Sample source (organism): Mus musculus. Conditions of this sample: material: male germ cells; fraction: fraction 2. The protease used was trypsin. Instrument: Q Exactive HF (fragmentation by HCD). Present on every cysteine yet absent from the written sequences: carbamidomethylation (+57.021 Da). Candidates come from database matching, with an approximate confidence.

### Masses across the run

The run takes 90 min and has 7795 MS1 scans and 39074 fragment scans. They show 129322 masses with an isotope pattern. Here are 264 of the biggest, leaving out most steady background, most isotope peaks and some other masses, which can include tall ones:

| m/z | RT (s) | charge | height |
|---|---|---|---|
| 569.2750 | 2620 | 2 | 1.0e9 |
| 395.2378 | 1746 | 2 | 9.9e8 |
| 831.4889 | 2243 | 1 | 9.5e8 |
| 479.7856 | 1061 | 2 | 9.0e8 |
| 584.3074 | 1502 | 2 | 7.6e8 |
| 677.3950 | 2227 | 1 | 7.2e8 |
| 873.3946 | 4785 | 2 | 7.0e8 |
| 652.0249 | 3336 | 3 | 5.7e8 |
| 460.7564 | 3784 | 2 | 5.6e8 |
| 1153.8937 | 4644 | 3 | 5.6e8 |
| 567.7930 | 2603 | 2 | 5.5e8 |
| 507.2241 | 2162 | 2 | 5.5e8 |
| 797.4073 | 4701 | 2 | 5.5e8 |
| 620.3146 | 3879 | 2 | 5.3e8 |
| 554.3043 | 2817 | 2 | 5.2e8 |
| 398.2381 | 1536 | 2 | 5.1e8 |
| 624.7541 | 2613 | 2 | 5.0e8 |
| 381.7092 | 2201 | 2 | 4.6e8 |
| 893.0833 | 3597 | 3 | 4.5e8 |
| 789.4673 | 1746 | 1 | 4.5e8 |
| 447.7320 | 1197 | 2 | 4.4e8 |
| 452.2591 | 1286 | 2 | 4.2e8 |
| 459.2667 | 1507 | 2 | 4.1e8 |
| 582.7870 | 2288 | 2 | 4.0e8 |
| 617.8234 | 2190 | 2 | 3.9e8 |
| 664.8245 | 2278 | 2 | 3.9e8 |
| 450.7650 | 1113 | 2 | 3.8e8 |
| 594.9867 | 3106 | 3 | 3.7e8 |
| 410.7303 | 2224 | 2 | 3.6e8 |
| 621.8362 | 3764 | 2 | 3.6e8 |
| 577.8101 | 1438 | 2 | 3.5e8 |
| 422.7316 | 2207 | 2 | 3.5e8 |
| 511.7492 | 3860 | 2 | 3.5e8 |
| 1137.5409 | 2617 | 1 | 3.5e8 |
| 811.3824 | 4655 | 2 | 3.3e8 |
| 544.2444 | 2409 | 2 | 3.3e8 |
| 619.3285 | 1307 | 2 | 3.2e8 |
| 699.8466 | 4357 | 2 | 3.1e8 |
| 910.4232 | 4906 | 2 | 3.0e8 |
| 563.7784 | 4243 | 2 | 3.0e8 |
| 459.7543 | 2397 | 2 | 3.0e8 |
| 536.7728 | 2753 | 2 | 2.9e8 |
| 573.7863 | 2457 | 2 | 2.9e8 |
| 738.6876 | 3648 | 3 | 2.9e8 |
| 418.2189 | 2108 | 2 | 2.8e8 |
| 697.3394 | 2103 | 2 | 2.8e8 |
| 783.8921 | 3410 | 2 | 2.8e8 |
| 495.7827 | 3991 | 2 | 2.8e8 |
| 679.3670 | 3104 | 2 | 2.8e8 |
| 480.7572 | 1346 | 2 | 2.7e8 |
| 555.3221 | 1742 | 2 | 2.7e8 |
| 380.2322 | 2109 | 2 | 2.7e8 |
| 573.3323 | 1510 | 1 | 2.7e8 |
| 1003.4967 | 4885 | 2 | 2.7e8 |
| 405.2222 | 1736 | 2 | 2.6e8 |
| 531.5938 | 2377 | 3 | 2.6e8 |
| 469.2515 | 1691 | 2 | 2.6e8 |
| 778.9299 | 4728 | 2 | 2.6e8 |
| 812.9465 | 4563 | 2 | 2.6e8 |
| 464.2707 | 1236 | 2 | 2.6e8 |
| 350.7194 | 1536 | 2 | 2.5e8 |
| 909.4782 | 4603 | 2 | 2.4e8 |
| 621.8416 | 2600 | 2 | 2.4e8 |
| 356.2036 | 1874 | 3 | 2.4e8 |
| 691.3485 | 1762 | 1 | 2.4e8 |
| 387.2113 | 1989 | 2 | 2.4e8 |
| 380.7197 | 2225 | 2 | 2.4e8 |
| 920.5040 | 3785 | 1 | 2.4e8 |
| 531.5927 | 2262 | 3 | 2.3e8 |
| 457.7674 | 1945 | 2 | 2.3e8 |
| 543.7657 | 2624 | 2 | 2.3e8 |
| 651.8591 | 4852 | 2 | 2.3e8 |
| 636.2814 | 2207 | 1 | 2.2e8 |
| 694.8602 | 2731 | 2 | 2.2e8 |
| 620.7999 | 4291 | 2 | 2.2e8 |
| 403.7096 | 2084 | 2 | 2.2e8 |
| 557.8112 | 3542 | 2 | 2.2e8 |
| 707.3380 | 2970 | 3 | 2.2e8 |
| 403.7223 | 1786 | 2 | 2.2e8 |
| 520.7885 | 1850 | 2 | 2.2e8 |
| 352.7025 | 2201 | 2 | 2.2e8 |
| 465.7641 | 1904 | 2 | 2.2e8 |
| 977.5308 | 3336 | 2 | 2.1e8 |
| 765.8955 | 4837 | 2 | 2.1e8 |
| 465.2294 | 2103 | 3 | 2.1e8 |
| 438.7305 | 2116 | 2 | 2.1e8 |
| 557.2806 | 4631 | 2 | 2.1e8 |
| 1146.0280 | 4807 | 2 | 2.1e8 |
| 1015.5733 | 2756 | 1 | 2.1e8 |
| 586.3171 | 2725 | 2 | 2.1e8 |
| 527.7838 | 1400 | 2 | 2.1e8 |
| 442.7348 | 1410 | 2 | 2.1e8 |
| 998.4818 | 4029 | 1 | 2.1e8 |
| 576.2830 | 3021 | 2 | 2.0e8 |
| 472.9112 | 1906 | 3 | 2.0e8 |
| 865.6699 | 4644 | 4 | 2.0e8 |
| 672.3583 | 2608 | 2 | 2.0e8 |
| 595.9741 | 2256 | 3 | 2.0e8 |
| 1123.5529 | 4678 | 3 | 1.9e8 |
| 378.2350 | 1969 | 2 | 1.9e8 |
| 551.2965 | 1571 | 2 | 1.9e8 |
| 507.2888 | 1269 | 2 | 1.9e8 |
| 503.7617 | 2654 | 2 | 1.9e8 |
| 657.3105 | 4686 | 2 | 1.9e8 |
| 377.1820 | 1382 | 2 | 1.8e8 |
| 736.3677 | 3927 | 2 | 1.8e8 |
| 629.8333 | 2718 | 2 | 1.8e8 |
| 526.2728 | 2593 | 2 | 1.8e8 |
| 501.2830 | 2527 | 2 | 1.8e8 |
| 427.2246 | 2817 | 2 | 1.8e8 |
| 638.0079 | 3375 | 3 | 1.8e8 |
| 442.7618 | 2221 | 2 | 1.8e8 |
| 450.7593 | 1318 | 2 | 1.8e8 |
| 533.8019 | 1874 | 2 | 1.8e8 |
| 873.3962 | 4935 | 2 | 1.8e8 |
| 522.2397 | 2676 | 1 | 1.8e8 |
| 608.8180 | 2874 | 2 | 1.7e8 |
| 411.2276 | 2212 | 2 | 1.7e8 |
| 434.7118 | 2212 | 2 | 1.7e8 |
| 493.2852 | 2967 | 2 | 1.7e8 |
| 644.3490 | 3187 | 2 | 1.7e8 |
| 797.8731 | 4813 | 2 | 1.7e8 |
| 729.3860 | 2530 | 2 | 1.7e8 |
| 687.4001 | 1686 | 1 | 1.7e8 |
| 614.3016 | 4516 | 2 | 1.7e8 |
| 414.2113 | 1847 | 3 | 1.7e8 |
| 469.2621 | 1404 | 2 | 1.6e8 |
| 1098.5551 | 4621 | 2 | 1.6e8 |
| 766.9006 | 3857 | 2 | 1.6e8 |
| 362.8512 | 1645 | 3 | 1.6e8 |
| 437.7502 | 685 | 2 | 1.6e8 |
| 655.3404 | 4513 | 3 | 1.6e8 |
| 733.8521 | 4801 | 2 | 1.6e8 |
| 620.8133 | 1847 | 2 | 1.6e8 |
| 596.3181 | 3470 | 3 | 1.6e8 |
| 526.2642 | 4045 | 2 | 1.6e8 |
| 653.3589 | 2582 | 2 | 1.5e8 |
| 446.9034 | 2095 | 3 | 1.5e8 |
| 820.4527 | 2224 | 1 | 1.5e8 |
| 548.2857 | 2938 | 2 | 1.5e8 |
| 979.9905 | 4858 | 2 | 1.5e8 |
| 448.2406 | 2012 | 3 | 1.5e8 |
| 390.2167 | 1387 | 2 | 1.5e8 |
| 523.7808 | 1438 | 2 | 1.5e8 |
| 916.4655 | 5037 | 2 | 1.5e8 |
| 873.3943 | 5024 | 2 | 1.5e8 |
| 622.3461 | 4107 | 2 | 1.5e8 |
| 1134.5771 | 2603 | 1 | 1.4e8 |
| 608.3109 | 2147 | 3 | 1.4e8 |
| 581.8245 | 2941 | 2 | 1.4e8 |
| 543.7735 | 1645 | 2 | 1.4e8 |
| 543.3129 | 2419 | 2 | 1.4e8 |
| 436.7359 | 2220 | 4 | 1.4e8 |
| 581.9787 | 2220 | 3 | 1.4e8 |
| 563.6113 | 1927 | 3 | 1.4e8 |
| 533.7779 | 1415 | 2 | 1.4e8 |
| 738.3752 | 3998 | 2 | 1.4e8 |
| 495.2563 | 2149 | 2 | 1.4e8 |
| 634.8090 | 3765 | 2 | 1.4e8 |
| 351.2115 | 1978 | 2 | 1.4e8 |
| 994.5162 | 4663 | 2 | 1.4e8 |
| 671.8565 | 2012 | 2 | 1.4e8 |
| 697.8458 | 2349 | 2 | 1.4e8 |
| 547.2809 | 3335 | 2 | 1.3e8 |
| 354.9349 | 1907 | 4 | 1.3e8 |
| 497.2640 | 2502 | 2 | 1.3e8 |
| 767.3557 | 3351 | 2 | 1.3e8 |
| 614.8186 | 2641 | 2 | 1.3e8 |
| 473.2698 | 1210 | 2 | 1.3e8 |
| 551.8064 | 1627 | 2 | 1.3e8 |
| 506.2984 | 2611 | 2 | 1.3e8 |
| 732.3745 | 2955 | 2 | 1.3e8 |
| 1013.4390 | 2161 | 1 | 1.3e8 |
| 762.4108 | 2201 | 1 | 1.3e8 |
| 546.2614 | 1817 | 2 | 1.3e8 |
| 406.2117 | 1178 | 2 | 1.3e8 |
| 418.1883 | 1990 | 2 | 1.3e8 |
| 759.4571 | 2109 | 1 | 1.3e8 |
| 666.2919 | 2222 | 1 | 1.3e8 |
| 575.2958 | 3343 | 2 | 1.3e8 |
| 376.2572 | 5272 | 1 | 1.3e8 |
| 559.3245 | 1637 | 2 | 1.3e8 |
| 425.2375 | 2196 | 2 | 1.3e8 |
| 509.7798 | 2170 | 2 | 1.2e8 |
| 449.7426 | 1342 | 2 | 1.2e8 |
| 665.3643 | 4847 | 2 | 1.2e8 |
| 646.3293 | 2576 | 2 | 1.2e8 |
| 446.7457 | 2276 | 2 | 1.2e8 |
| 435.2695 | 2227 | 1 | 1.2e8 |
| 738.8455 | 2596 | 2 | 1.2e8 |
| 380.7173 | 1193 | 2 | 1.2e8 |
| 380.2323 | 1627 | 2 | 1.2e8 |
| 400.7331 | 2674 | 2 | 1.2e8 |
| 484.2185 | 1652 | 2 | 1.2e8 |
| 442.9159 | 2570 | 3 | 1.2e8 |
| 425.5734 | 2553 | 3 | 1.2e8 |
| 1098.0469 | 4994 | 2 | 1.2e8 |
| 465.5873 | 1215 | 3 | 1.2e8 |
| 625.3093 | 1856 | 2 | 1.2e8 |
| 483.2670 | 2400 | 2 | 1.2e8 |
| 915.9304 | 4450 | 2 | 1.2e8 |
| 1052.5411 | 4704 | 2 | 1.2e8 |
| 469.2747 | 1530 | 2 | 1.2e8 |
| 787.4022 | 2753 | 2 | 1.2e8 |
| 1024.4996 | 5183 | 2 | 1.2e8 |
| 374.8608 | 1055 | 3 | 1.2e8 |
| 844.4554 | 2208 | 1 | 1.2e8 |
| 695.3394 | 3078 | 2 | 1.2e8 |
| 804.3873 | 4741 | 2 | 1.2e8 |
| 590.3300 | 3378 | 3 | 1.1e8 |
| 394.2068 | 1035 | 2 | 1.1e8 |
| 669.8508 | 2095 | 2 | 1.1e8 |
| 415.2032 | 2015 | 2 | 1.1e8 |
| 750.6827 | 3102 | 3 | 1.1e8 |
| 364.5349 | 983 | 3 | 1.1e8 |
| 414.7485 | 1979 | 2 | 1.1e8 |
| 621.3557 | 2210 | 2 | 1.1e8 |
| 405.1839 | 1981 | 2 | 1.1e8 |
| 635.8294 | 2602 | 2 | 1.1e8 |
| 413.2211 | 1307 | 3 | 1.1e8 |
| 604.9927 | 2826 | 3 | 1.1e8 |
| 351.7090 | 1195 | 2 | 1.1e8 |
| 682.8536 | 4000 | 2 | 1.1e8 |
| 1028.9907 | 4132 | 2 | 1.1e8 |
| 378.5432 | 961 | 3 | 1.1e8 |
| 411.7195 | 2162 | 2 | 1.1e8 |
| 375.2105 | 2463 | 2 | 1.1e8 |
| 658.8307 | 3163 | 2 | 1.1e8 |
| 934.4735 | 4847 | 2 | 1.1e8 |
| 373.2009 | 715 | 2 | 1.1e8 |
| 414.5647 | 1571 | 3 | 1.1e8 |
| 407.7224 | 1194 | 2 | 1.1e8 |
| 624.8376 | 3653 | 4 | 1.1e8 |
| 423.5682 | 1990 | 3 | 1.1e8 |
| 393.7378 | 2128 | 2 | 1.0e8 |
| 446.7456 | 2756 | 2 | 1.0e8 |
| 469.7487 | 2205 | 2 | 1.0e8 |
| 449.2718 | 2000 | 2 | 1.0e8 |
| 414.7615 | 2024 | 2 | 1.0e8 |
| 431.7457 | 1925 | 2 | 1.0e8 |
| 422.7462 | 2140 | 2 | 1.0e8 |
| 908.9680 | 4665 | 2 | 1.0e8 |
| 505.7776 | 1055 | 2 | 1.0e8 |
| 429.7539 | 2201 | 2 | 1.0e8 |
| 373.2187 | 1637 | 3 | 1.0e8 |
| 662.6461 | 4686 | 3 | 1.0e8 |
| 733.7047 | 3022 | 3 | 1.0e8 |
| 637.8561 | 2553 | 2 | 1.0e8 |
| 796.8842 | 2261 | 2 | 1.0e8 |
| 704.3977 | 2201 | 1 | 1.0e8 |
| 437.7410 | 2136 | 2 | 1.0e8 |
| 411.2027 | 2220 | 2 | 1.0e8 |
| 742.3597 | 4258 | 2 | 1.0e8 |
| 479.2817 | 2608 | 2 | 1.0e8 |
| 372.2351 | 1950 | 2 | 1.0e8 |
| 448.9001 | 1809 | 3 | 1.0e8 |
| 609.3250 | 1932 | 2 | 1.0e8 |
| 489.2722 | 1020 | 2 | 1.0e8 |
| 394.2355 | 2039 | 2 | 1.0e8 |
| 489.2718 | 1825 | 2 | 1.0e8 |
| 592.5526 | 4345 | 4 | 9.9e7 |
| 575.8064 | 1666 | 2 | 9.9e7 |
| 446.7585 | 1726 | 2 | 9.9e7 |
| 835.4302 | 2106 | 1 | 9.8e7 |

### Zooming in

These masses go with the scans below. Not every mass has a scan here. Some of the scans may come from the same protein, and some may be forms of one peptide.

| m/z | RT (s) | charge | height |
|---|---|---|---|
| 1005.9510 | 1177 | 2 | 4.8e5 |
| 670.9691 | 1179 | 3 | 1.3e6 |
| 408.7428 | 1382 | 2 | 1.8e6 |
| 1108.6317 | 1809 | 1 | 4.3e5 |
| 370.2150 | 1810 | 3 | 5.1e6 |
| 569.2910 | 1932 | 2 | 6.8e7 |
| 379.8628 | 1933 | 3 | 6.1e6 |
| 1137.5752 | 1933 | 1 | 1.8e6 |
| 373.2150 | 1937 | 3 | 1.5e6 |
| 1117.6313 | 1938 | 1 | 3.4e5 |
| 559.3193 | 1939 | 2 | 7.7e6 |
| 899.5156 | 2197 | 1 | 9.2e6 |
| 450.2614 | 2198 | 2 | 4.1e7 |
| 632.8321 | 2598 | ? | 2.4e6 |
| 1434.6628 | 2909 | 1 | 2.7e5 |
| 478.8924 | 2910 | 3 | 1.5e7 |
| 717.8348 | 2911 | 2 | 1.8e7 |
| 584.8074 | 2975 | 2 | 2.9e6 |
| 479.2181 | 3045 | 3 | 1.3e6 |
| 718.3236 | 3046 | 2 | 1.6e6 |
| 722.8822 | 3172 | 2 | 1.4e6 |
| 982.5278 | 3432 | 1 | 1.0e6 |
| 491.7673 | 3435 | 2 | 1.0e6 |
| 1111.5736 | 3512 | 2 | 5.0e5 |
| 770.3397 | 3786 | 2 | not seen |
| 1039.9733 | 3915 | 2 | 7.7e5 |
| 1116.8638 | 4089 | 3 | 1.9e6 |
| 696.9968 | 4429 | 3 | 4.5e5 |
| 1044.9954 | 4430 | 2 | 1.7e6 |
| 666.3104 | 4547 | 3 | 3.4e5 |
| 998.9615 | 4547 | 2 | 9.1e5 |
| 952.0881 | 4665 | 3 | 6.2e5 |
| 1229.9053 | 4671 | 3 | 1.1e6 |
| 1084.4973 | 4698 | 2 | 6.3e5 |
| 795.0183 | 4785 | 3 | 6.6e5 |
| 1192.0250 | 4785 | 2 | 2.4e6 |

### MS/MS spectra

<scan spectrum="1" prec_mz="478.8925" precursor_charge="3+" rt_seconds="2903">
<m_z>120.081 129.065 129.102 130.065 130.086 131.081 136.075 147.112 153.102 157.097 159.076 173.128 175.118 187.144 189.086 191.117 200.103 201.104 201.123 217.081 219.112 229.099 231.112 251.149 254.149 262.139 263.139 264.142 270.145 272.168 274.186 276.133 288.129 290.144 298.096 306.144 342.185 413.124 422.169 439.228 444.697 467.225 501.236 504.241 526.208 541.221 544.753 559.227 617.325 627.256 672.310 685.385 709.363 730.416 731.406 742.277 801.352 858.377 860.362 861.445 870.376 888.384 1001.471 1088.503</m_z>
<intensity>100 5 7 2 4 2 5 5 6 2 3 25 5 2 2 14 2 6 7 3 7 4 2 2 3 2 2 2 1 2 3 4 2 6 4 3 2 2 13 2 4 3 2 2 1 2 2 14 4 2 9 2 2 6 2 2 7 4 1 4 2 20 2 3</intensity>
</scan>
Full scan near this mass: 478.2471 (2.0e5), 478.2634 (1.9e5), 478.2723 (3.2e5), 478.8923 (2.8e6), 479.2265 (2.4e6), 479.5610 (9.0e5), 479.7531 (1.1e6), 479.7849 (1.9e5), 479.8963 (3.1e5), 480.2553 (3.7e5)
Peptide candidates: {"GAFASLSELHCDK": "high, 99%"}
From: Hemoglobin fetal subunit beta (P02081, Bos taurus) (or a close relative), a common contaminant
Fragment annotation: 120.081 = imm F; 129.065 = b2; 129.102 = y1-H2O; 130.086 = y1-NH3; 131.081 = int AS-CO; 147.112 = y1; 159.076 = int AS; 173.128 = int SL-CO; 189.086 = int SE-CO; 191.117 = int AF-CO; 201.123 = int SL; 217.081 = int SE; 219.112 = int AF; 251.149 = int LH; 262.139 = y2; 276.133 = b3; 298.096 = int HC; 306.144 = int FAS; 413.124 = int HCD; 422.169 = y3; 444.697 = y7^2; 467.225 = int SELH; 501.236 = y8^2; 526.208 = int LHCD; 541.221 = y4-H2O; 544.753 = y9^2; 559.227 = y4; 672.310 = y5; 801.352 = y6; 870.376 = y7-H2O; 888.384 = y7; 1001.471 = y8; 1088.503 = y9

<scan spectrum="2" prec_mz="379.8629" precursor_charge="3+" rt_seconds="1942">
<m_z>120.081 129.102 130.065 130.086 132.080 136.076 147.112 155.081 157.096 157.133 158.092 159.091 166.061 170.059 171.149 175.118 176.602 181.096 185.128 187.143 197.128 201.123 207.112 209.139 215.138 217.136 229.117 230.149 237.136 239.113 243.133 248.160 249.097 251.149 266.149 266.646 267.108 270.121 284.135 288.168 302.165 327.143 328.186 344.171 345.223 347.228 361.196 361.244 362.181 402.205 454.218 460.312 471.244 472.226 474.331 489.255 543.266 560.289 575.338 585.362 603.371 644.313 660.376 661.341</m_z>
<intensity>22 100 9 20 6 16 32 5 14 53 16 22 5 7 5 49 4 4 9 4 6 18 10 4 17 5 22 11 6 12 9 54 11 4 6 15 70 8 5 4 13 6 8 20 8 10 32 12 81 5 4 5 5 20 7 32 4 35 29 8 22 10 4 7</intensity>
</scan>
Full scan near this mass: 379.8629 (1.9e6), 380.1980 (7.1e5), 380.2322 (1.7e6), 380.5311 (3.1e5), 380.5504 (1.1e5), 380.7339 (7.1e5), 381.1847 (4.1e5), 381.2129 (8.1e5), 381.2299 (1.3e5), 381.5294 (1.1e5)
Peptide candidates: {"HEIPTAQWR": "high, 99%"}
From: Trifunctional purine biosynthetic protein adenosine-3 (Gart, Q64737)
Fragment annotation: 158.092 = y1-NH3; 159.091 = imm W; 175.118 = y1; 239.113 = a2; 249.097 = b2-H2O; 267.108 = b2; 344.171 = y2-NH3; 361.196 = y2; 362.181 = b3-H2O; 471.244 = y3-H2O; 472.226 = y3-NH3; 489.255 = y3; 543.266 = y4-NH3; 560.289 = y4; 644.313 = y5-NH3; 661.341 = y5

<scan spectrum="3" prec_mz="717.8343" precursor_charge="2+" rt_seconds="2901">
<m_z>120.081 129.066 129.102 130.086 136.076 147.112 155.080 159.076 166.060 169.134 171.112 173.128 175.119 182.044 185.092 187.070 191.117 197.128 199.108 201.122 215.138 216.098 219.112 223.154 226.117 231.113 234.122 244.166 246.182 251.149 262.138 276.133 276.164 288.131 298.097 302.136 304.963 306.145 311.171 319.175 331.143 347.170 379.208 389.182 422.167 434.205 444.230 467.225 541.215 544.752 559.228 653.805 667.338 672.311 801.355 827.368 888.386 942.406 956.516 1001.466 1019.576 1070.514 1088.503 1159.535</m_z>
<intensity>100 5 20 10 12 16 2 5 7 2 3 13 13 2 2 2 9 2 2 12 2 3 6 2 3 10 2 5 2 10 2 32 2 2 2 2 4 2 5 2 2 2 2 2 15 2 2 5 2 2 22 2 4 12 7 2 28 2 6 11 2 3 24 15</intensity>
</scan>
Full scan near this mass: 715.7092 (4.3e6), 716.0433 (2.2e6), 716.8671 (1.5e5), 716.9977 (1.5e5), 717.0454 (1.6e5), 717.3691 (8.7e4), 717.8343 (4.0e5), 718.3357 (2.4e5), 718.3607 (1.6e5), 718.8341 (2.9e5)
The same neutral mass as scan 1, in a different charge state and at about the same time. The peaks in common include scan 1's y3, y4, y5, y6, y7, y8, y9 and y9^2.
Peptide candidates: {"GAFASLSELHCDK": "high, 99%"}
From: Hemoglobin fetal subunit beta (P02081, Bos taurus) (or a close relative), a common contaminant
Fragment annotation: 120.081 = imm F; 129.066 = b2; 129.102 = y1-H2O; 130.086 = y1-NH3; 147.112 = y1; 159.076 = int AS; 173.128 = int SL-CO; 191.117 = int AF-CO; 201.122 = int SL; 219.112 = int AF; 223.154 = int LH-CO; 251.149 = int LH; 262.138 = y2; 276.133 = b3; 288.131 = int FAS-H2O; 298.097 = int HC; 306.145 = int FAS; 319.175 = a4; 347.170 = b4; 422.167 = y3; 434.205 = b5; 467.225 = int SELH; 541.215 = y4-H2O; 544.752 = y9^2; 559.228 = y4; 653.805 = y11^2; 672.311 = y5; 801.355 = y6; 888.386 = y7; 1001.466 = y8; 1088.503 = y9; 1159.535 = y10

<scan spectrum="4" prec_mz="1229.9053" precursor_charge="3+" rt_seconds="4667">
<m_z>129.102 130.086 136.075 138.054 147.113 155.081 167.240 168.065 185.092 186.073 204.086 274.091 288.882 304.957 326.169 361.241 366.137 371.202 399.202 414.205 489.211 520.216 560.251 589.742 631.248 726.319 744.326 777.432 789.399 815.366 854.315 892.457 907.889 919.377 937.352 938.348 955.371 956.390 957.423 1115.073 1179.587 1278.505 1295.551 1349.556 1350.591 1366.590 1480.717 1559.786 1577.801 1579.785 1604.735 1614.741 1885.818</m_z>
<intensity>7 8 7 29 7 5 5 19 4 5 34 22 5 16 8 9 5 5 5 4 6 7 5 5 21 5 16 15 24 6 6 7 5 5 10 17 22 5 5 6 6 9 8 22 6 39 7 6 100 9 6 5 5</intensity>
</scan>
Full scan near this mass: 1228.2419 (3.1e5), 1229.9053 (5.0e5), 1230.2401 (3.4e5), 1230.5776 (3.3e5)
Peptide candidates: {"QSENHEETPGSVAPSASCQLPGPFSSLDSSIETLK as its M+1 isotope": "fairly high, 90%"}
From: Synaptonemal complex central element protein 2 (Syce2, Q505B8)
Fragment annotation: 129.102 = y1-H2O; 130.086 = y1-NH3; 147.113 = y1; 155.081 = int PG; 185.092 = int PS; 361.241 = y3; 399.202 = int PGPF; 489.211 = int SCQL; 589.742 = b11-H2O^2; 631.248 = int PSASCQ; 777.432 = y7; 789.399 = y15^2; 854.315 = b7; 892.457 = y8; 937.352 = b8-H2O; 938.348 = b8-NH3; 955.371 = b8; 1179.587 = y11; 1278.505 = b12-NH3; 1295.551 = b12; 1349.556 = b13-NH3; 1366.590 = b13; 1559.786 = y15-H2O; 1577.801 = y15; 1614.741 = y31^2

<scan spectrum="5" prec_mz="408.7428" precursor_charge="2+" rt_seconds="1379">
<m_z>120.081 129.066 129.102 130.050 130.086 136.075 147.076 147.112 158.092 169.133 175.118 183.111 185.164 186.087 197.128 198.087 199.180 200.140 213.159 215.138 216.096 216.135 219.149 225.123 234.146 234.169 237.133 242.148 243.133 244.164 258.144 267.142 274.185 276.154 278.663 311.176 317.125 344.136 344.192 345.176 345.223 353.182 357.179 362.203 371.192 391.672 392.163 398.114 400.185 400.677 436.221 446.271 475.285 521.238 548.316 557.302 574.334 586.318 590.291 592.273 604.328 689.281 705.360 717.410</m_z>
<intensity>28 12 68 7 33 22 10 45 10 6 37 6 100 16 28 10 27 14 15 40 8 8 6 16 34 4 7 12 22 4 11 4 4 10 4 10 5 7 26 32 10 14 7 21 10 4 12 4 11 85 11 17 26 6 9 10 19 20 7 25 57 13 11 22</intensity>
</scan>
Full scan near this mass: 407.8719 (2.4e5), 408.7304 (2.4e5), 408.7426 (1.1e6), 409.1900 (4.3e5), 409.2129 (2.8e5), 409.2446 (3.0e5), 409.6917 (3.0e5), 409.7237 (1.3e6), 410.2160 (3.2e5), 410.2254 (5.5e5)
Peptide candidates: {"VIEIQSK": "high, 99%"}
From: Histone deacetylase 5 (Hdac5, Q9Z2V6)
Fragment annotation: 129.102 = y1-H2O; 130.086 = y1-NH3; 147.112 = y1; 185.164 = a2; 213.159 = b2; 216.135 = y2-H2O; 234.146 = y2; 344.192 = y3-H2O; 345.176 = y3-NH3; 353.182 = int EIQ-H2O; 362.203 = y3; 371.192 = int EIQ; 475.285 = y4; 586.318 = y5-H2O; 604.328 = y5; 717.410 = y6

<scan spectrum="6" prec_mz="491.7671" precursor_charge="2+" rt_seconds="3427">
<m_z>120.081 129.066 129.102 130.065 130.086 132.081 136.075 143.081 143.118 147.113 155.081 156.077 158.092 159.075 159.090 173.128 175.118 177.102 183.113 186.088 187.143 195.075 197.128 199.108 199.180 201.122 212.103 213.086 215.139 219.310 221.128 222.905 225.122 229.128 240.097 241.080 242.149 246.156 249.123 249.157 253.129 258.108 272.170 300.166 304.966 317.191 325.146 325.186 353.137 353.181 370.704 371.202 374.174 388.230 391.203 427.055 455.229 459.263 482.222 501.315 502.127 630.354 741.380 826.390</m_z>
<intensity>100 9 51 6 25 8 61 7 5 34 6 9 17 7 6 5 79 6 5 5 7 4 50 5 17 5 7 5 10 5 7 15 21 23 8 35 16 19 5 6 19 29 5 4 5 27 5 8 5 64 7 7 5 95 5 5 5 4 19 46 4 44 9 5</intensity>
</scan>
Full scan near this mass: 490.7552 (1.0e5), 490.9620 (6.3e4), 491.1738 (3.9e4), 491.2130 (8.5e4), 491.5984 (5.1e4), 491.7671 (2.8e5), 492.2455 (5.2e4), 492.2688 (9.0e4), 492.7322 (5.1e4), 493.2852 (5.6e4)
Peptide candidates: {"(pyro)-QLQEIAAAR": "high, 99%"}
From: Cyclin-G-associated kinase (Gak, Q99KY4)
Fragment annotation: 143.081 = int AA; 158.092 = y1-NH3; 175.118 = y1; 197.128 = a2; 225.122 = b2; 229.128 = y2-NH3; 240.097 = int QE-H2O; 242.149 = int LQ; 246.156 = y2; 258.108 = int QE; 300.166 = y3-NH3; 317.191 = y3; 325.186 = a3; 353.181 = b3; 370.704 = y7-H2O^2; 371.202 = y4-NH3; 388.230 = y4; 482.222 = b4; 501.315 = y5; 630.354 = y6; 741.380 = y7-NH3

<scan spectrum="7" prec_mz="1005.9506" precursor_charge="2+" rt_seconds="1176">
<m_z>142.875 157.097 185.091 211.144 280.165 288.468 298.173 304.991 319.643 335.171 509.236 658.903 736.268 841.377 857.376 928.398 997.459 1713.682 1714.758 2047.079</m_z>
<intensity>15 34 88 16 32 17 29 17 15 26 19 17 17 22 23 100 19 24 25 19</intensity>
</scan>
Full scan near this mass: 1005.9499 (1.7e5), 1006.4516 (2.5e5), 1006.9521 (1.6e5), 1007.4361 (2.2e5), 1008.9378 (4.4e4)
Peptide candidates: {"SPISSGSSGSHVSGTSSSSGMK": "fairly high, 90%"}
From: Mediator of RNA polymerase II transcription subunit 1 (Med1, Q925J9)
Fragment annotation: 157.097 = a2; 185.091 = b2; 211.144 = int PI; 280.165 = b3-H2O; 298.173 = b3; 335.171 = y3; 509.236 = y5; 841.377 = y9; 857.376 = y19^2; 928.398 = y10; 997.459 = p-NH3^2

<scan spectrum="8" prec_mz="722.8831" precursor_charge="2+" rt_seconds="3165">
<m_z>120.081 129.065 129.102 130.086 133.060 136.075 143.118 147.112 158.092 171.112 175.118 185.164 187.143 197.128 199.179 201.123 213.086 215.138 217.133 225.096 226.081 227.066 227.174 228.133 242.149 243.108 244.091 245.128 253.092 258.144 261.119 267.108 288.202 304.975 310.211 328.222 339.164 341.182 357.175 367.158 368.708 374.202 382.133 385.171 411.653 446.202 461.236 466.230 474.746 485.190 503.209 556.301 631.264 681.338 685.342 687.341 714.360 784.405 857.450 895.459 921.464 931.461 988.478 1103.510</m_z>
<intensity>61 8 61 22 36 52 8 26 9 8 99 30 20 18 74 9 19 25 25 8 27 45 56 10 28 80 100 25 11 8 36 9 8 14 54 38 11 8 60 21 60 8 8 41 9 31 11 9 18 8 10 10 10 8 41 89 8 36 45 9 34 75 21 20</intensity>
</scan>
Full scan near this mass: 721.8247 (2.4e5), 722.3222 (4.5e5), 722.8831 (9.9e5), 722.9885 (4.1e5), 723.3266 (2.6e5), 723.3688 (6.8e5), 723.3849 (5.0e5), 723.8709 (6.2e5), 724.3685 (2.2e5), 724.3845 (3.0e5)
Peptide candidates: no reliable match

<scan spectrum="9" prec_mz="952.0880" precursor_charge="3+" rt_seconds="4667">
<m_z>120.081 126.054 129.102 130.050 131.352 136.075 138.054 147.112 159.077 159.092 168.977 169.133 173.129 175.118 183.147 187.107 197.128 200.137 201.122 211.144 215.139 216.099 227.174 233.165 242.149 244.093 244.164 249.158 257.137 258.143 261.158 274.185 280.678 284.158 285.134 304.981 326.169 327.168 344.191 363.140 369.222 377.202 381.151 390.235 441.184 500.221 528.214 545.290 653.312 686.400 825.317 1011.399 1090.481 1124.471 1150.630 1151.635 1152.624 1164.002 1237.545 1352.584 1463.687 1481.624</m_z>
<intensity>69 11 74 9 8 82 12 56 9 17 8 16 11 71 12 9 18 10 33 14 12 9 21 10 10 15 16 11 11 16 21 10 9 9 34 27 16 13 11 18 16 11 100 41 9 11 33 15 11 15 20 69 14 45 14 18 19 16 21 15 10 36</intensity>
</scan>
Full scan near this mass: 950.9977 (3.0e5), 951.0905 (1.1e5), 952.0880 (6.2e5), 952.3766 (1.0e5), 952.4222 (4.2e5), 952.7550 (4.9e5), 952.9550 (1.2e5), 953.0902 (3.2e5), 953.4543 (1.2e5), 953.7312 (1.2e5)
Peptide candidates: {"DQHFPVFMNEKEDILWCTEMER": "fairly high, 90%"}
From: DNA (cytosine-5)-methyltransferase 3A (Dnmt3a, O88508)
Fragment annotation: 120.081 = imm F; 159.092 = imm W; 175.118 = y1; 216.099 = a2; 244.093 = b2; 344.191 = int FPV; 363.140 = b3-H2O; 381.151 = b3; 500.221 = a4; 528.214 = b4; 825.317 = y6; 1011.399 = y7; 1124.471 = y8; 1164.002 = y18^2; 1237.545 = y19^2; 1352.584 = y10; 1481.624 = y11

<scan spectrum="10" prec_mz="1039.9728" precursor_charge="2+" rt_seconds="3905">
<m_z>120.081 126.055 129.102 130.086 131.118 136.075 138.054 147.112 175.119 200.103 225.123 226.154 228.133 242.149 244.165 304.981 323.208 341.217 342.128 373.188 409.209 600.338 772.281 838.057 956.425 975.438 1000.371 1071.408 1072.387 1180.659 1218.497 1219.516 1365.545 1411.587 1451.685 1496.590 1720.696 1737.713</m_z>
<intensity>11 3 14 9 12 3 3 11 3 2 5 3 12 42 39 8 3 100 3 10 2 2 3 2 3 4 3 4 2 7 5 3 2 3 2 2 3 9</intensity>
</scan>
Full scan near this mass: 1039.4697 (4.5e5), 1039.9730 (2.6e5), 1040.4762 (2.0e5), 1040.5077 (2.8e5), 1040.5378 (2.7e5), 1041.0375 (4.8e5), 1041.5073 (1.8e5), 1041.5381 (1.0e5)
Peptide candidates: {"LQMFFANNHDQEFDPPK as its M+1 isotope": "fairly high, 90%"}
From: DNA (cytosine-5)-methyltransferase 3A (Dnmt3a, O88508)
Fragment annotation: 120.081 = imm F; 129.102 = y1-H2O; 130.086 = y1-NH3; 147.112 = y1; 225.123 = b2-NH3; 226.154 = y2-H2O; 242.149 = b2; 244.165 = y2; 323.208 = y3-H2O; 341.217 = y3; 373.188 = b3; 975.438 = y8; 1720.696 = b14-NH3; 1737.713 = b14

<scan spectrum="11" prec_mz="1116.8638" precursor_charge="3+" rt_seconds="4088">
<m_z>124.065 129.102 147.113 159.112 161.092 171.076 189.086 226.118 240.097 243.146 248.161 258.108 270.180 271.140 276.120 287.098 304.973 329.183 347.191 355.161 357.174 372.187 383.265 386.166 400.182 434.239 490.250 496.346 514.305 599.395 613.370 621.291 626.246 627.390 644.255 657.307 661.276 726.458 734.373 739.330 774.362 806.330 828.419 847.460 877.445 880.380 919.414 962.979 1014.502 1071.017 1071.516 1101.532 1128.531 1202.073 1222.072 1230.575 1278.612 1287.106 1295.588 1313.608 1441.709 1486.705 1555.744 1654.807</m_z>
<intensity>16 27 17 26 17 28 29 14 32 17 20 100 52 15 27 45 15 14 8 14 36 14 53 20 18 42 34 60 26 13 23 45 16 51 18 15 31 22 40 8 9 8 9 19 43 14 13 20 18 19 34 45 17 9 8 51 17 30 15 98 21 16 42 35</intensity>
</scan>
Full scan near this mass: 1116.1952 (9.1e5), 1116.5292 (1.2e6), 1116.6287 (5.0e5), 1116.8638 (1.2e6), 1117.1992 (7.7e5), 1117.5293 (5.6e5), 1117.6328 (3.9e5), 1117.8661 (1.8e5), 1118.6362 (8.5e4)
Peptide candidates: unassigned

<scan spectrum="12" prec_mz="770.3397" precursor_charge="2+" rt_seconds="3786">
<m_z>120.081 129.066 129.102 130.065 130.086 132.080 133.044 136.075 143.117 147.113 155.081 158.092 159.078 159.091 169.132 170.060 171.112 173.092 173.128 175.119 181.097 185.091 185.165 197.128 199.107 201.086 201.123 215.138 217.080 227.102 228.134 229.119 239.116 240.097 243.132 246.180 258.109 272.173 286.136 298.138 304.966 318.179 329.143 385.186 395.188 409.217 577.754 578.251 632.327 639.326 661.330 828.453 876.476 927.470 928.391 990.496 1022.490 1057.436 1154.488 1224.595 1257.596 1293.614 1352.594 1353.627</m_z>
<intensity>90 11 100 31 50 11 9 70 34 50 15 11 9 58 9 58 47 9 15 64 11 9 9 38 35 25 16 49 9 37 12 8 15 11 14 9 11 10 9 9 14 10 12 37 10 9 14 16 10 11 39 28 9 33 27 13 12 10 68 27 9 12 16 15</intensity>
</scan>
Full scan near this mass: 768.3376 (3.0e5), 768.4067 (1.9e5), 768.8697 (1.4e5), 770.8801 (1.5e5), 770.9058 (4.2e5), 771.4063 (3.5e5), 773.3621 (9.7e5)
Peptide candidates: {"WPTPECEMVAYR as its M+1 isotope": "high, 99%"}
From: Protein zyg-11 homolog B (Zyg11b, Q3UFS0)
Fragment annotation: 133.044 = imm C(cam); 136.075 = imm Y; 158.092 = y1-NH3; 159.091 = imm W; 175.119 = y1; 385.186 = b3; 409.217 = y3; 577.754 = y9^2; 578.251 = y9^2 isotope; 639.326 = y5; 928.391 = y7; 1057.436 = y8; 1154.488 = y9; 1352.594 = y11

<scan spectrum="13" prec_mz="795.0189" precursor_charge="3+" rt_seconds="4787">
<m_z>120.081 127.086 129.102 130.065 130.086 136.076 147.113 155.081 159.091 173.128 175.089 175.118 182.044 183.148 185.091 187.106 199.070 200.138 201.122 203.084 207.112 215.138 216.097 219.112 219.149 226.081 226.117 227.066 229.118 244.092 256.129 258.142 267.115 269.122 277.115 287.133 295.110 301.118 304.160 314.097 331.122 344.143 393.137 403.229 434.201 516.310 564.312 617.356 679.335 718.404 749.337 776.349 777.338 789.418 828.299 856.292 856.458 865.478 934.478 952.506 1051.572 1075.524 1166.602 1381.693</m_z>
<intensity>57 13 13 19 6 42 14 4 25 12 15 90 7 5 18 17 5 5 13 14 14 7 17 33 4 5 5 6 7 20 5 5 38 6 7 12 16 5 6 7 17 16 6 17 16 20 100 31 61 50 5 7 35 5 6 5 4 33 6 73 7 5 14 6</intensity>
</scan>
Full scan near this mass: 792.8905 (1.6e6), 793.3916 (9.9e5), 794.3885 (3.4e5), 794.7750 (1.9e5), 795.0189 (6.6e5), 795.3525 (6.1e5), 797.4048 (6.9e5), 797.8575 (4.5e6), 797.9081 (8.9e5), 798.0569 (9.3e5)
Peptide candidates: {"YMYDNWESQDVSFTTLVER": "high, 99%"}
From: Glutamine--fructose-6-phosphate aminotransferase [isomerizing] 1 (Gfpt1, P47856)
Fragment annotation: 120.081 = imm F; 136.076 = imm Y; 159.091 = imm W; 175.118 = y1; 187.106 = int VS; 201.122 = int VE-CO; 215.138 = int TL; 216.097 = int SQ; 229.118 = int VE; 244.092 = int QD; 267.115 = a2; 287.133 = y2-NH3; 295.110 = b2; 304.160 = y2; 331.122 = int SQD; 393.137 = int YDN; 403.229 = y3; 516.310 = y4; 617.356 = y5; 718.404 = y6; 856.292 = b6-NH3; 865.478 = y7; 952.506 = y8; 1051.572 = y9; 1166.602 = y10; 1381.693 = y12

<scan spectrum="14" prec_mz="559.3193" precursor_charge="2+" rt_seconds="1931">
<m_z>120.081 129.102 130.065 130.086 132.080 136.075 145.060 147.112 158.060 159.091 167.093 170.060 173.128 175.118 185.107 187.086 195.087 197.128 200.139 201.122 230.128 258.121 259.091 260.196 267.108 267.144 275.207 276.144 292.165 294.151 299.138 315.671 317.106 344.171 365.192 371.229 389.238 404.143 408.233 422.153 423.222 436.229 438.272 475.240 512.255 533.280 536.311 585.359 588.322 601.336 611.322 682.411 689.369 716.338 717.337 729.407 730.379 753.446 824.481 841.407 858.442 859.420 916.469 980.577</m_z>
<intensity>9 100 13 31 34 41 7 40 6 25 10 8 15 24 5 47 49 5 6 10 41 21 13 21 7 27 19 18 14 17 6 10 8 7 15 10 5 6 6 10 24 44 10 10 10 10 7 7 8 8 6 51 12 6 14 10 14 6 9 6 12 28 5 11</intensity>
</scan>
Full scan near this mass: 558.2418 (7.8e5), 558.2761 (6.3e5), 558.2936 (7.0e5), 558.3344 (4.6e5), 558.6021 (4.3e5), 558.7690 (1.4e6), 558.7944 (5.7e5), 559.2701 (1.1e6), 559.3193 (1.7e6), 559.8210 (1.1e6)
Peptide candidates: {"HGVAAPPVELK": "high, 99%"}
From: Synaptonemal complex central element protein 2 (Syce2, Q505B8)
Fragment annotation: 129.102 = y1-H2O; 130.086 = y1-NH3; 147.112 = y1; 167.093 = a2; 195.087 = b2; 260.196 = y2; 267.144 = b6^2; 276.144 = b3-H2O; 294.151 = b3; 315.671 = b7^2; 365.192 = b4; 371.229 = y3-H2O; 389.238 = y3; 408.233 = a5; 423.222 = int PPVE; 436.229 = b5; 533.280 = b6; 585.359 = y5; 682.411 = y6; 729.407 = b8; 753.446 = y7; 824.481 = y8; 858.442 = b9; 980.577 = y10

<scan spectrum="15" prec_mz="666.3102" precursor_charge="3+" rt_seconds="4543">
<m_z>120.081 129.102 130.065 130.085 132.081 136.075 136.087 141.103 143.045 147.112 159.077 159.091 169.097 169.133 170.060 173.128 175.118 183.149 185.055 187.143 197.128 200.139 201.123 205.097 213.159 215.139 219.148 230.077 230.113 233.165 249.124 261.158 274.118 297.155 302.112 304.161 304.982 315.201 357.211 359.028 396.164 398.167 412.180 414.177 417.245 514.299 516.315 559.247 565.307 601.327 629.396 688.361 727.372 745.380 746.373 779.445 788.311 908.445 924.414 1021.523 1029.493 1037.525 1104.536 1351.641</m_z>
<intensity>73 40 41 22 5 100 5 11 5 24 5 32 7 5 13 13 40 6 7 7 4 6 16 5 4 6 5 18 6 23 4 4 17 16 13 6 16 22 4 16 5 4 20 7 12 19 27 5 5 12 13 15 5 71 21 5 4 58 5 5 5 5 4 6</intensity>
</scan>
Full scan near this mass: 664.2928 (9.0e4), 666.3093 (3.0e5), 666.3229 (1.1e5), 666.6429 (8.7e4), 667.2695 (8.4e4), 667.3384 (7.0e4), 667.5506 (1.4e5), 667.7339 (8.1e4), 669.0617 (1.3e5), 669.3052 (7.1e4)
Peptide candidates: {"DNPAQDFSTLYGSSPLER": "high, 99%"}
From: Mediator of RNA polymerase II transcription subunit 1 (Med1, Q925J9)
Fragment annotation: 120.081 = imm F; 136.075 = imm Y; 141.103 = int PA-CO; 169.097 = int PA; 175.118 = y1; 187.143 = int TL-CO; 197.128 = int TL-H2O; 215.139 = int TL; 230.077 = b2; 297.155 = int PAQ; 304.161 = y2; 398.167 = b4; 412.180 = int PAQD; 417.245 = y3; 514.299 = y4; 559.247 = int PAQDF; 601.327 = y5; 688.361 = y6; 727.372 = y7-H2O; 745.380 = y7; 788.311 = b7; 908.445 = y8; 1021.523 = y9

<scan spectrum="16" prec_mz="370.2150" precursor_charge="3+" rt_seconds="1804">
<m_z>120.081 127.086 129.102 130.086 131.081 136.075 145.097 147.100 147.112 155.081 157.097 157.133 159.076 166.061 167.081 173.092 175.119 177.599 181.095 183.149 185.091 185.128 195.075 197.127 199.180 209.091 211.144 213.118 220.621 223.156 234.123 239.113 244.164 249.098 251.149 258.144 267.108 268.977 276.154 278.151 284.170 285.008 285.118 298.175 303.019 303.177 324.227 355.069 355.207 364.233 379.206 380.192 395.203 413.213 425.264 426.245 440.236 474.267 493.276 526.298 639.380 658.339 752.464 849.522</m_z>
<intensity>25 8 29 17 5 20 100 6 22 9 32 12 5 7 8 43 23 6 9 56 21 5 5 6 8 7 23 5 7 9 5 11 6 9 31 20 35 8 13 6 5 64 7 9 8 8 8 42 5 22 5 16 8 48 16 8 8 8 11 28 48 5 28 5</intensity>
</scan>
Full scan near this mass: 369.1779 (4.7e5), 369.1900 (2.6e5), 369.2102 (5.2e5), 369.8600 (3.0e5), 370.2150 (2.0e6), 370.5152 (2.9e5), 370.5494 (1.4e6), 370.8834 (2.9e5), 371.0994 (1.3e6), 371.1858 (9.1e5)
Peptide candidates: {"TASPIILHEK": "high, 99%"}
From: Mediator of RNA polymerase II transcription subunit 1 (Med1, Q925J9)
Fragment annotation: 129.102 = y1-H2O; 130.086 = y1-NH3; 145.097 = a2; 147.112 = y1; 155.081 = b2-H2O; 173.092 = b2; 258.144 = y2-H2O; 276.154 = y2; 298.175 = int SPI; 324.227 = int PII; 364.233 = int ILH; 380.192 = int LHE; 395.203 = y3-H2O; 413.213 = y3; 425.264 = y7^2; 493.276 = int ILHE; 526.298 = y4; 639.380 = y5; 752.464 = y6; 849.522 = y7

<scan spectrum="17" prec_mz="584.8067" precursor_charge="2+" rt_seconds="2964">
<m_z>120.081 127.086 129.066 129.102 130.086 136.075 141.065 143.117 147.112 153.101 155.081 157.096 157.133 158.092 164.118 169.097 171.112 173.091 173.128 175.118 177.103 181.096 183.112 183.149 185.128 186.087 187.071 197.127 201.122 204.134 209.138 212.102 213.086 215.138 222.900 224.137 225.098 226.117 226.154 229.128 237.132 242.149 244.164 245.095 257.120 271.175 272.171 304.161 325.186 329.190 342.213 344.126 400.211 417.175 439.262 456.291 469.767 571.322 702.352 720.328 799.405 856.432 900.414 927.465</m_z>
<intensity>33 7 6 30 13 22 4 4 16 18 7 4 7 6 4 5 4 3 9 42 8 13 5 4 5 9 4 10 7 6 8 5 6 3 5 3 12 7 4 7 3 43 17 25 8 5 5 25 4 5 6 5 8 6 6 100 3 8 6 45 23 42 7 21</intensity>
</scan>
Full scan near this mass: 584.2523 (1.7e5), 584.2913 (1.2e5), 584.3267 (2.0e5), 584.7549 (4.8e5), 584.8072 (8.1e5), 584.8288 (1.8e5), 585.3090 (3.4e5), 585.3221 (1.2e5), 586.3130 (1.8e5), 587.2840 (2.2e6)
Peptide candidates: {"GALAGPMDPALR": "high, 99%"}
From: Histone deacetylase 5 (Hdac5, Q9Z2V6)
Fragment annotation: 127.086 = int GP-CO; 129.066 = b2; 155.081 = int GP; 157.133 = int AL-CO; 158.092 = y1-NH3; 169.097 = int PA; 175.118 = y1; 185.128 = int AL; 213.086 = int DP; 224.137 = b3-H2O; 226.117 = int AGP; 242.149 = b3; 271.175 = y2-NH3; 342.213 = y3-NH3; 344.126 = int PMD; 400.211 = y7^2; 439.262 = y4-NH3; 456.291 = y4; 571.322 = y5; 702.352 = y6; 799.405 = y7; 856.432 = y8; 927.465 = y9

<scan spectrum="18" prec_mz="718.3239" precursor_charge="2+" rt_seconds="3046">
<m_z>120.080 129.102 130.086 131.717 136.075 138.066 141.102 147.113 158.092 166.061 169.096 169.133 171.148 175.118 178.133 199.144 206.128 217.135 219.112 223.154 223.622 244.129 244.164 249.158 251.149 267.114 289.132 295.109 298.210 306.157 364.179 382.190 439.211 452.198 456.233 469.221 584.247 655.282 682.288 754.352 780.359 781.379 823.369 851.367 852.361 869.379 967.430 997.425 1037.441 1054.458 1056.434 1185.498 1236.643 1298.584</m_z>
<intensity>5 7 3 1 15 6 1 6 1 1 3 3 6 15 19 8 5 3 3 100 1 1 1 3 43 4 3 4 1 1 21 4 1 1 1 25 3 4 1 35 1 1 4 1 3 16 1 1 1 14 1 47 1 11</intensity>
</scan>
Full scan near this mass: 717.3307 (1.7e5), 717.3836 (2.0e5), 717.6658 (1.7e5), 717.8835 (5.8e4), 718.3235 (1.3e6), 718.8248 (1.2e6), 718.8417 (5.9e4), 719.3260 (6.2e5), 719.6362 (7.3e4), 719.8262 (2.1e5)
Peptide candidates: {"HIMGQN(deam)VADYMR": "high, 99%"}
From: Large ribosomal subunit protein uL18 (Rpl5, P47962)
Fragment annotation: 136.075 = imm Y; 158.092 = y1-NH3; 175.118 = y1; 223.154 = a2; 251.149 = b2; 267.114 = int YM-CO; 289.132 = y2-NH3; 295.109 = int YM; 306.157 = y2; 364.179 = b3-H2O; 382.190 = b3; 439.211 = b4; 452.198 = y3-NH3; 469.221 = y3; 584.247 = y4; 655.282 = y5; 754.352 = y6; 851.367 = y7-H2O; 869.379 = y7; 967.430 = b9; 1037.441 = y9-NH3; 1054.458 = y9; 1185.498 = y10; 1298.584 = y11

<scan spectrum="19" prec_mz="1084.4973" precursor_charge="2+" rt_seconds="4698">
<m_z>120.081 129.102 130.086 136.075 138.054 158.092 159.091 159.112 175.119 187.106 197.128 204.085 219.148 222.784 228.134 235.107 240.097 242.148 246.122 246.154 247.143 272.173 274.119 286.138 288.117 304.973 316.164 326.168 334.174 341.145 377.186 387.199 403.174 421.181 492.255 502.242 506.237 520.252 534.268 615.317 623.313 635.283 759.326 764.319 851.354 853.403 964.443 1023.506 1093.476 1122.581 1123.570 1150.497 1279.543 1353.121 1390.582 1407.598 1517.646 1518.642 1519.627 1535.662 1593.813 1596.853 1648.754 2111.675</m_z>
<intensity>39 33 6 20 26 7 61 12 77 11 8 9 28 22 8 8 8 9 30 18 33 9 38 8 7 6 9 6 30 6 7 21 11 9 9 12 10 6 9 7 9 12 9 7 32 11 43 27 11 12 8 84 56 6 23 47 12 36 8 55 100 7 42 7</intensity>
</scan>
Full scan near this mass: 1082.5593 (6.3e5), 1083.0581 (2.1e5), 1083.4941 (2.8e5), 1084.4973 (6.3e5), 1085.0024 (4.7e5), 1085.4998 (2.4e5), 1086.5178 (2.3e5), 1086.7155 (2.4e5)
Peptide candidates: {"VFSWLQQEGELSEEEMAR": "high, 99%"}
From: Trifunctional purine biosynthetic protein adenosine-3 (Gart, Q64737)
Fragment annotation: 120.081 = imm F; 158.092 = y1-NH3; 159.091 = imm W; 175.119 = y1; 219.148 = a2; 235.107 = int FS; 242.148 = int LQ; 246.122 = int SW-CO; 246.154 = y2; 247.143 = b2; 274.119 = int SW; 316.164 = b3-H2O; 334.174 = b3; 387.199 = int SWL; 403.174 = int FSW-H2O; 421.181 = int FSW; 492.255 = a4; 502.242 = b4-H2O; 506.237 = y4; 520.252 = b4; 534.268 = int FSWL; 615.317 = b5-H2O; 635.283 = y5; 759.326 = y13-H2O^2; 764.319 = y6; 851.354 = y7; 964.443 = y8; 1093.476 = y9; 1150.497 = y10; 1279.543 = y11; 1390.582 = y12-NH3; 1407.598 = y12; 1517.646 = y13-H2O; 1518.642 = y13-NH3; 1535.662 = y13; 1648.754 = y14

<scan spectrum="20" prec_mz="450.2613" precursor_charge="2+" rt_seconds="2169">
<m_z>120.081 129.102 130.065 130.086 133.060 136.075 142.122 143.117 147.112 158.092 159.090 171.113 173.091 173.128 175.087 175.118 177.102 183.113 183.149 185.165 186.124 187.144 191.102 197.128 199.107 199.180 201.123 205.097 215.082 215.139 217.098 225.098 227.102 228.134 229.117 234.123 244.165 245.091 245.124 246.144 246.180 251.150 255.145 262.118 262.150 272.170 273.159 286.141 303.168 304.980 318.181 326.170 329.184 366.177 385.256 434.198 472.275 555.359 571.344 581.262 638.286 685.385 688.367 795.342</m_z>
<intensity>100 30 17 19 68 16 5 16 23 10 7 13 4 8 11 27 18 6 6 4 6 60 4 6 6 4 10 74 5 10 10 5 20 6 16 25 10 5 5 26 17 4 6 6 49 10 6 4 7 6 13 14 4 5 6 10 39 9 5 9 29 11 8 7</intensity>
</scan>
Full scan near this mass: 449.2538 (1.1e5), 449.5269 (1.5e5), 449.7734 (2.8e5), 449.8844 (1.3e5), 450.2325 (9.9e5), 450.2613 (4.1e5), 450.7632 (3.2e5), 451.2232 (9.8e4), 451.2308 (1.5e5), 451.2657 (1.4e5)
Peptide candidates: {"TLNVPEVK": "high, 98%"}
From: Homeobox protein Rhox13 (Rhox13, F6YCR7)
Fragment annotation: 129.102 = y1-H2O; 130.086 = y1-NH3; 147.112 = y1; 187.144 = a2; 197.128 = b2-H2O; 215.139 = b2; 246.180 = y2; 329.184 = b3; 472.275 = y4; 571.344 = y5; 685.385 = y6

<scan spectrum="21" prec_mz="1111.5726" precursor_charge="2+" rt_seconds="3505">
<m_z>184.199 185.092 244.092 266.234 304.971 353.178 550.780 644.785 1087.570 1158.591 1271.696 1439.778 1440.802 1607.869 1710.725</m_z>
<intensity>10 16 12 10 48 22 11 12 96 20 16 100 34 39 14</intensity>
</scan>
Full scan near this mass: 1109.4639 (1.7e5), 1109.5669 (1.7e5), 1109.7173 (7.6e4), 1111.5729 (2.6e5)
Peptide candidates: {"QDVSPSPAPALAPASTSVEQLR as its M+1 isotope": "fairly high, 90%"}
From: DENN domain-containing protein 1A (Dennd1a, Q8K382)
Fragment annotation: 185.092 = int SP; 244.092 = b2; 353.178 = int PSPA; 1087.570 = y10; 1271.696 = y12; 1439.778 = y14; 1607.869 = y16

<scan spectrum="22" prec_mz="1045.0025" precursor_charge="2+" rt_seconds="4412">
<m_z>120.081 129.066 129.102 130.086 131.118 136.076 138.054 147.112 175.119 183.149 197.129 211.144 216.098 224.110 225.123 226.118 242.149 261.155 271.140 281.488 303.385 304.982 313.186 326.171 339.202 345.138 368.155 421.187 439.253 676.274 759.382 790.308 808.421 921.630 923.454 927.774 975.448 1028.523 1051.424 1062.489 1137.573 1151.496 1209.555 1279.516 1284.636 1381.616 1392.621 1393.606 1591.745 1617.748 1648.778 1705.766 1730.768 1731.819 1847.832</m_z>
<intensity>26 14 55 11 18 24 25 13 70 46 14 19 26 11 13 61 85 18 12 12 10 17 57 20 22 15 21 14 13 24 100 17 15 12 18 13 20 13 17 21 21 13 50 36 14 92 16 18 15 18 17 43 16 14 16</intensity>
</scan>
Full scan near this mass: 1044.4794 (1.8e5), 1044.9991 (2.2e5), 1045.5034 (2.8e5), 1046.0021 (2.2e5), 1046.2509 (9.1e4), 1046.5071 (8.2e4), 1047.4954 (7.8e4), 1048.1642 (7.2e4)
Peptide candidates: {"LQAAGGPLGDFSSEPLQMDR": "high, 99%"}
From: DENN domain-containing protein 1A (Dennd1a, Q8K382)
Fragment annotation: 120.081 = imm F; 129.066 = int AG; 175.119 = y1; 183.149 = int PL-CO; 211.144 = int PL; 225.123 = b2-NH3; 242.149 = b2; 271.140 = int QAA; 313.186 = b3; 339.202 = int PLQ; 421.187 = y3; 759.382 = y6; 975.448 = y8; 1062.489 = y9; 1209.555 = y10; 1381.616 = y12; 1591.745 = y14; 1648.778 = y15; 1705.766 = y16; 1847.832 = y18

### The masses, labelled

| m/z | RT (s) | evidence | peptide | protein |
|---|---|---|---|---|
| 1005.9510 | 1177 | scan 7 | SPISSGSSGSHVSGTSSSSGMK | Med1 |
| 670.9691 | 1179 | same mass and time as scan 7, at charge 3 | SPISSGSSGSHVSGTSSSSGMK | Med1 |
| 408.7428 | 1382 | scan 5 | VIEIQSK | Hdac5 |
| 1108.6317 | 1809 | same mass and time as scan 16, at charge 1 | TASPIILHEK | Med1 |
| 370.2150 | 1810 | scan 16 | TASPIILHEK | Med1 |
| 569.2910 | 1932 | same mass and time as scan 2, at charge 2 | HEIPTAQWR | Gart |
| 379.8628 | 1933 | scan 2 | HEIPTAQWR | Gart |
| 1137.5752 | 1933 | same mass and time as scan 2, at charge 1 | HEIPTAQWR | Gart |
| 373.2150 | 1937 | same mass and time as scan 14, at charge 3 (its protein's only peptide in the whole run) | HGVAAPPVELK | Syce2 (rests on one peptide) |
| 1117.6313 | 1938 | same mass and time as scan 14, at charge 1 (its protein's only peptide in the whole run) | HGVAAPPVELK | Syce2 (rests on one peptide) |
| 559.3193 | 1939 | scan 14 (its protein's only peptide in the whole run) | HGVAAPPVELK | Syce2 (rests on one peptide) |
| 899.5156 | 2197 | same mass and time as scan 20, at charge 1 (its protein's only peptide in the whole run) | TLNVPEVK | Rhox13 (rests on one peptide) |
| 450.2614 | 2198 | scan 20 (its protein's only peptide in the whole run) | TLNVPEVK | Rhox13 (rests on one peptide) |
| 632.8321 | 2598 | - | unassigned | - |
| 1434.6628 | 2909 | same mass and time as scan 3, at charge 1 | GAFASLSELHCDK | Hemoglobin fetal subunit beta (P02081) of Bos taurus (or a close relative), a contaminant |
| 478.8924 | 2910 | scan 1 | GAFASLSELHCDK | Hemoglobin fetal subunit beta (P02081) of Bos taurus (or a close relative), a contaminant |
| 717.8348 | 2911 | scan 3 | GAFASLSELHCDK | Hemoglobin fetal subunit beta (P02081) of Bos taurus (or a close relative), a contaminant |
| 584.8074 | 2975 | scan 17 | GALAGPMDPALR | Hdac5 |
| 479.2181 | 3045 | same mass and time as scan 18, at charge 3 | HIMGQN(deam)VADYMR | Rpl5 |
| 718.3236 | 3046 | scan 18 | HIMGQN(deam)VADYMR | Rpl5 |
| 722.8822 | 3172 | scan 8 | unassigned | - |
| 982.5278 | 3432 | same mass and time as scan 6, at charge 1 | (pyro)-QLQEIAAAR | Gak |
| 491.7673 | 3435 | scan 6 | (pyro)-QLQEIAAAR | Gak |
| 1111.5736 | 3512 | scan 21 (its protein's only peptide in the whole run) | QDVSPSPAPALAPASTSVEQLR as its M+1 isotope | Dennd1a (rests on one peptide) |
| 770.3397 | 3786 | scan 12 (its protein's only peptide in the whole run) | WPTPECEMVAYR as its M+1 isotope | Zyg11b (rests on one peptide) |
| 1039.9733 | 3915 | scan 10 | LQMFFANNHDQEFDPPK as its M+1 isotope | Dnmt3a |
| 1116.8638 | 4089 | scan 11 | unassigned | - |
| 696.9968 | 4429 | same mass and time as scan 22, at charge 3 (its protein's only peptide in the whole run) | LQAAGGPLGDFSSEPLQMDR | Dennd1a (rests on one peptide) |
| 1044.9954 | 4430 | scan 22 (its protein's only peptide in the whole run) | LQAAGGPLGDFSSEPLQMDR | Dennd1a (rests on one peptide) |
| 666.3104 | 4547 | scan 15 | DNPAQDFSTLYGSSPLER | Med1 |
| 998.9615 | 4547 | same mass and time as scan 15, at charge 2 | DNPAQDFSTLYGSSPLER | Med1 |
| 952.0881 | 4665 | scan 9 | DQHFPVFMNEKEDILWCTEMER | Dnmt3a |
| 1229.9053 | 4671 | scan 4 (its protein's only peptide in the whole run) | QSENHEETPGSVAPSASCQLPGPFSSLDSSIETLK as its M+1 isotope | Syce2 (rests on one peptide) |
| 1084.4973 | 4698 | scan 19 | VFSWLQQEGELSEEEMAR | Gart |
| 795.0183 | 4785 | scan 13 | YMYDNWESQDVSFTTLVER | Gfpt1 |
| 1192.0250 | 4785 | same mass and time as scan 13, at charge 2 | YMYDNWESQDVSFTTLVER | Gfpt1 |

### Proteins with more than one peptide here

- Scans 2 and 19: 2 peptides of Trifunctional purine biosynthetic protein adenosine-3 (Gart, Q64737). These scans cover residues 117-125 and 712-729 of its 1010 residues.
- Scans 4 and 14: 2 peptides of Synaptonemal complex central element protein 2 (Syce2, Q505B8). These scans cover residues 4-14 and 29-63 of its 171 residues.
- Scans 5 and 17: 2 peptides of Histone deacetylase 5 (Hdac5, Q9Z2V6). These scans cover residues 61-72 and 1041-1047 of its 1113 residues.
- Scans 7, 15 and 16: 3 peptides of Mediator of RNA polymerase II transcription subunit 1 (Med1, Q925J9). These scans cover residues 236-245, 651-668 and 1225-1246 of its 1575 residues.
- Scans 9 and 10: 2 peptides of DNA (cytosine-5)-methyltransferase 3A (Dnmt3a, O88508). These scans cover residues 601-617 and 841-862 of its 908 residues.
- Scans 21 and 22: 2 peptides of DENN domain-containing protein 1A (Dennd1a, Q8K382). These scans cover residues 724-743 and 988-1009 of its 1016 residues.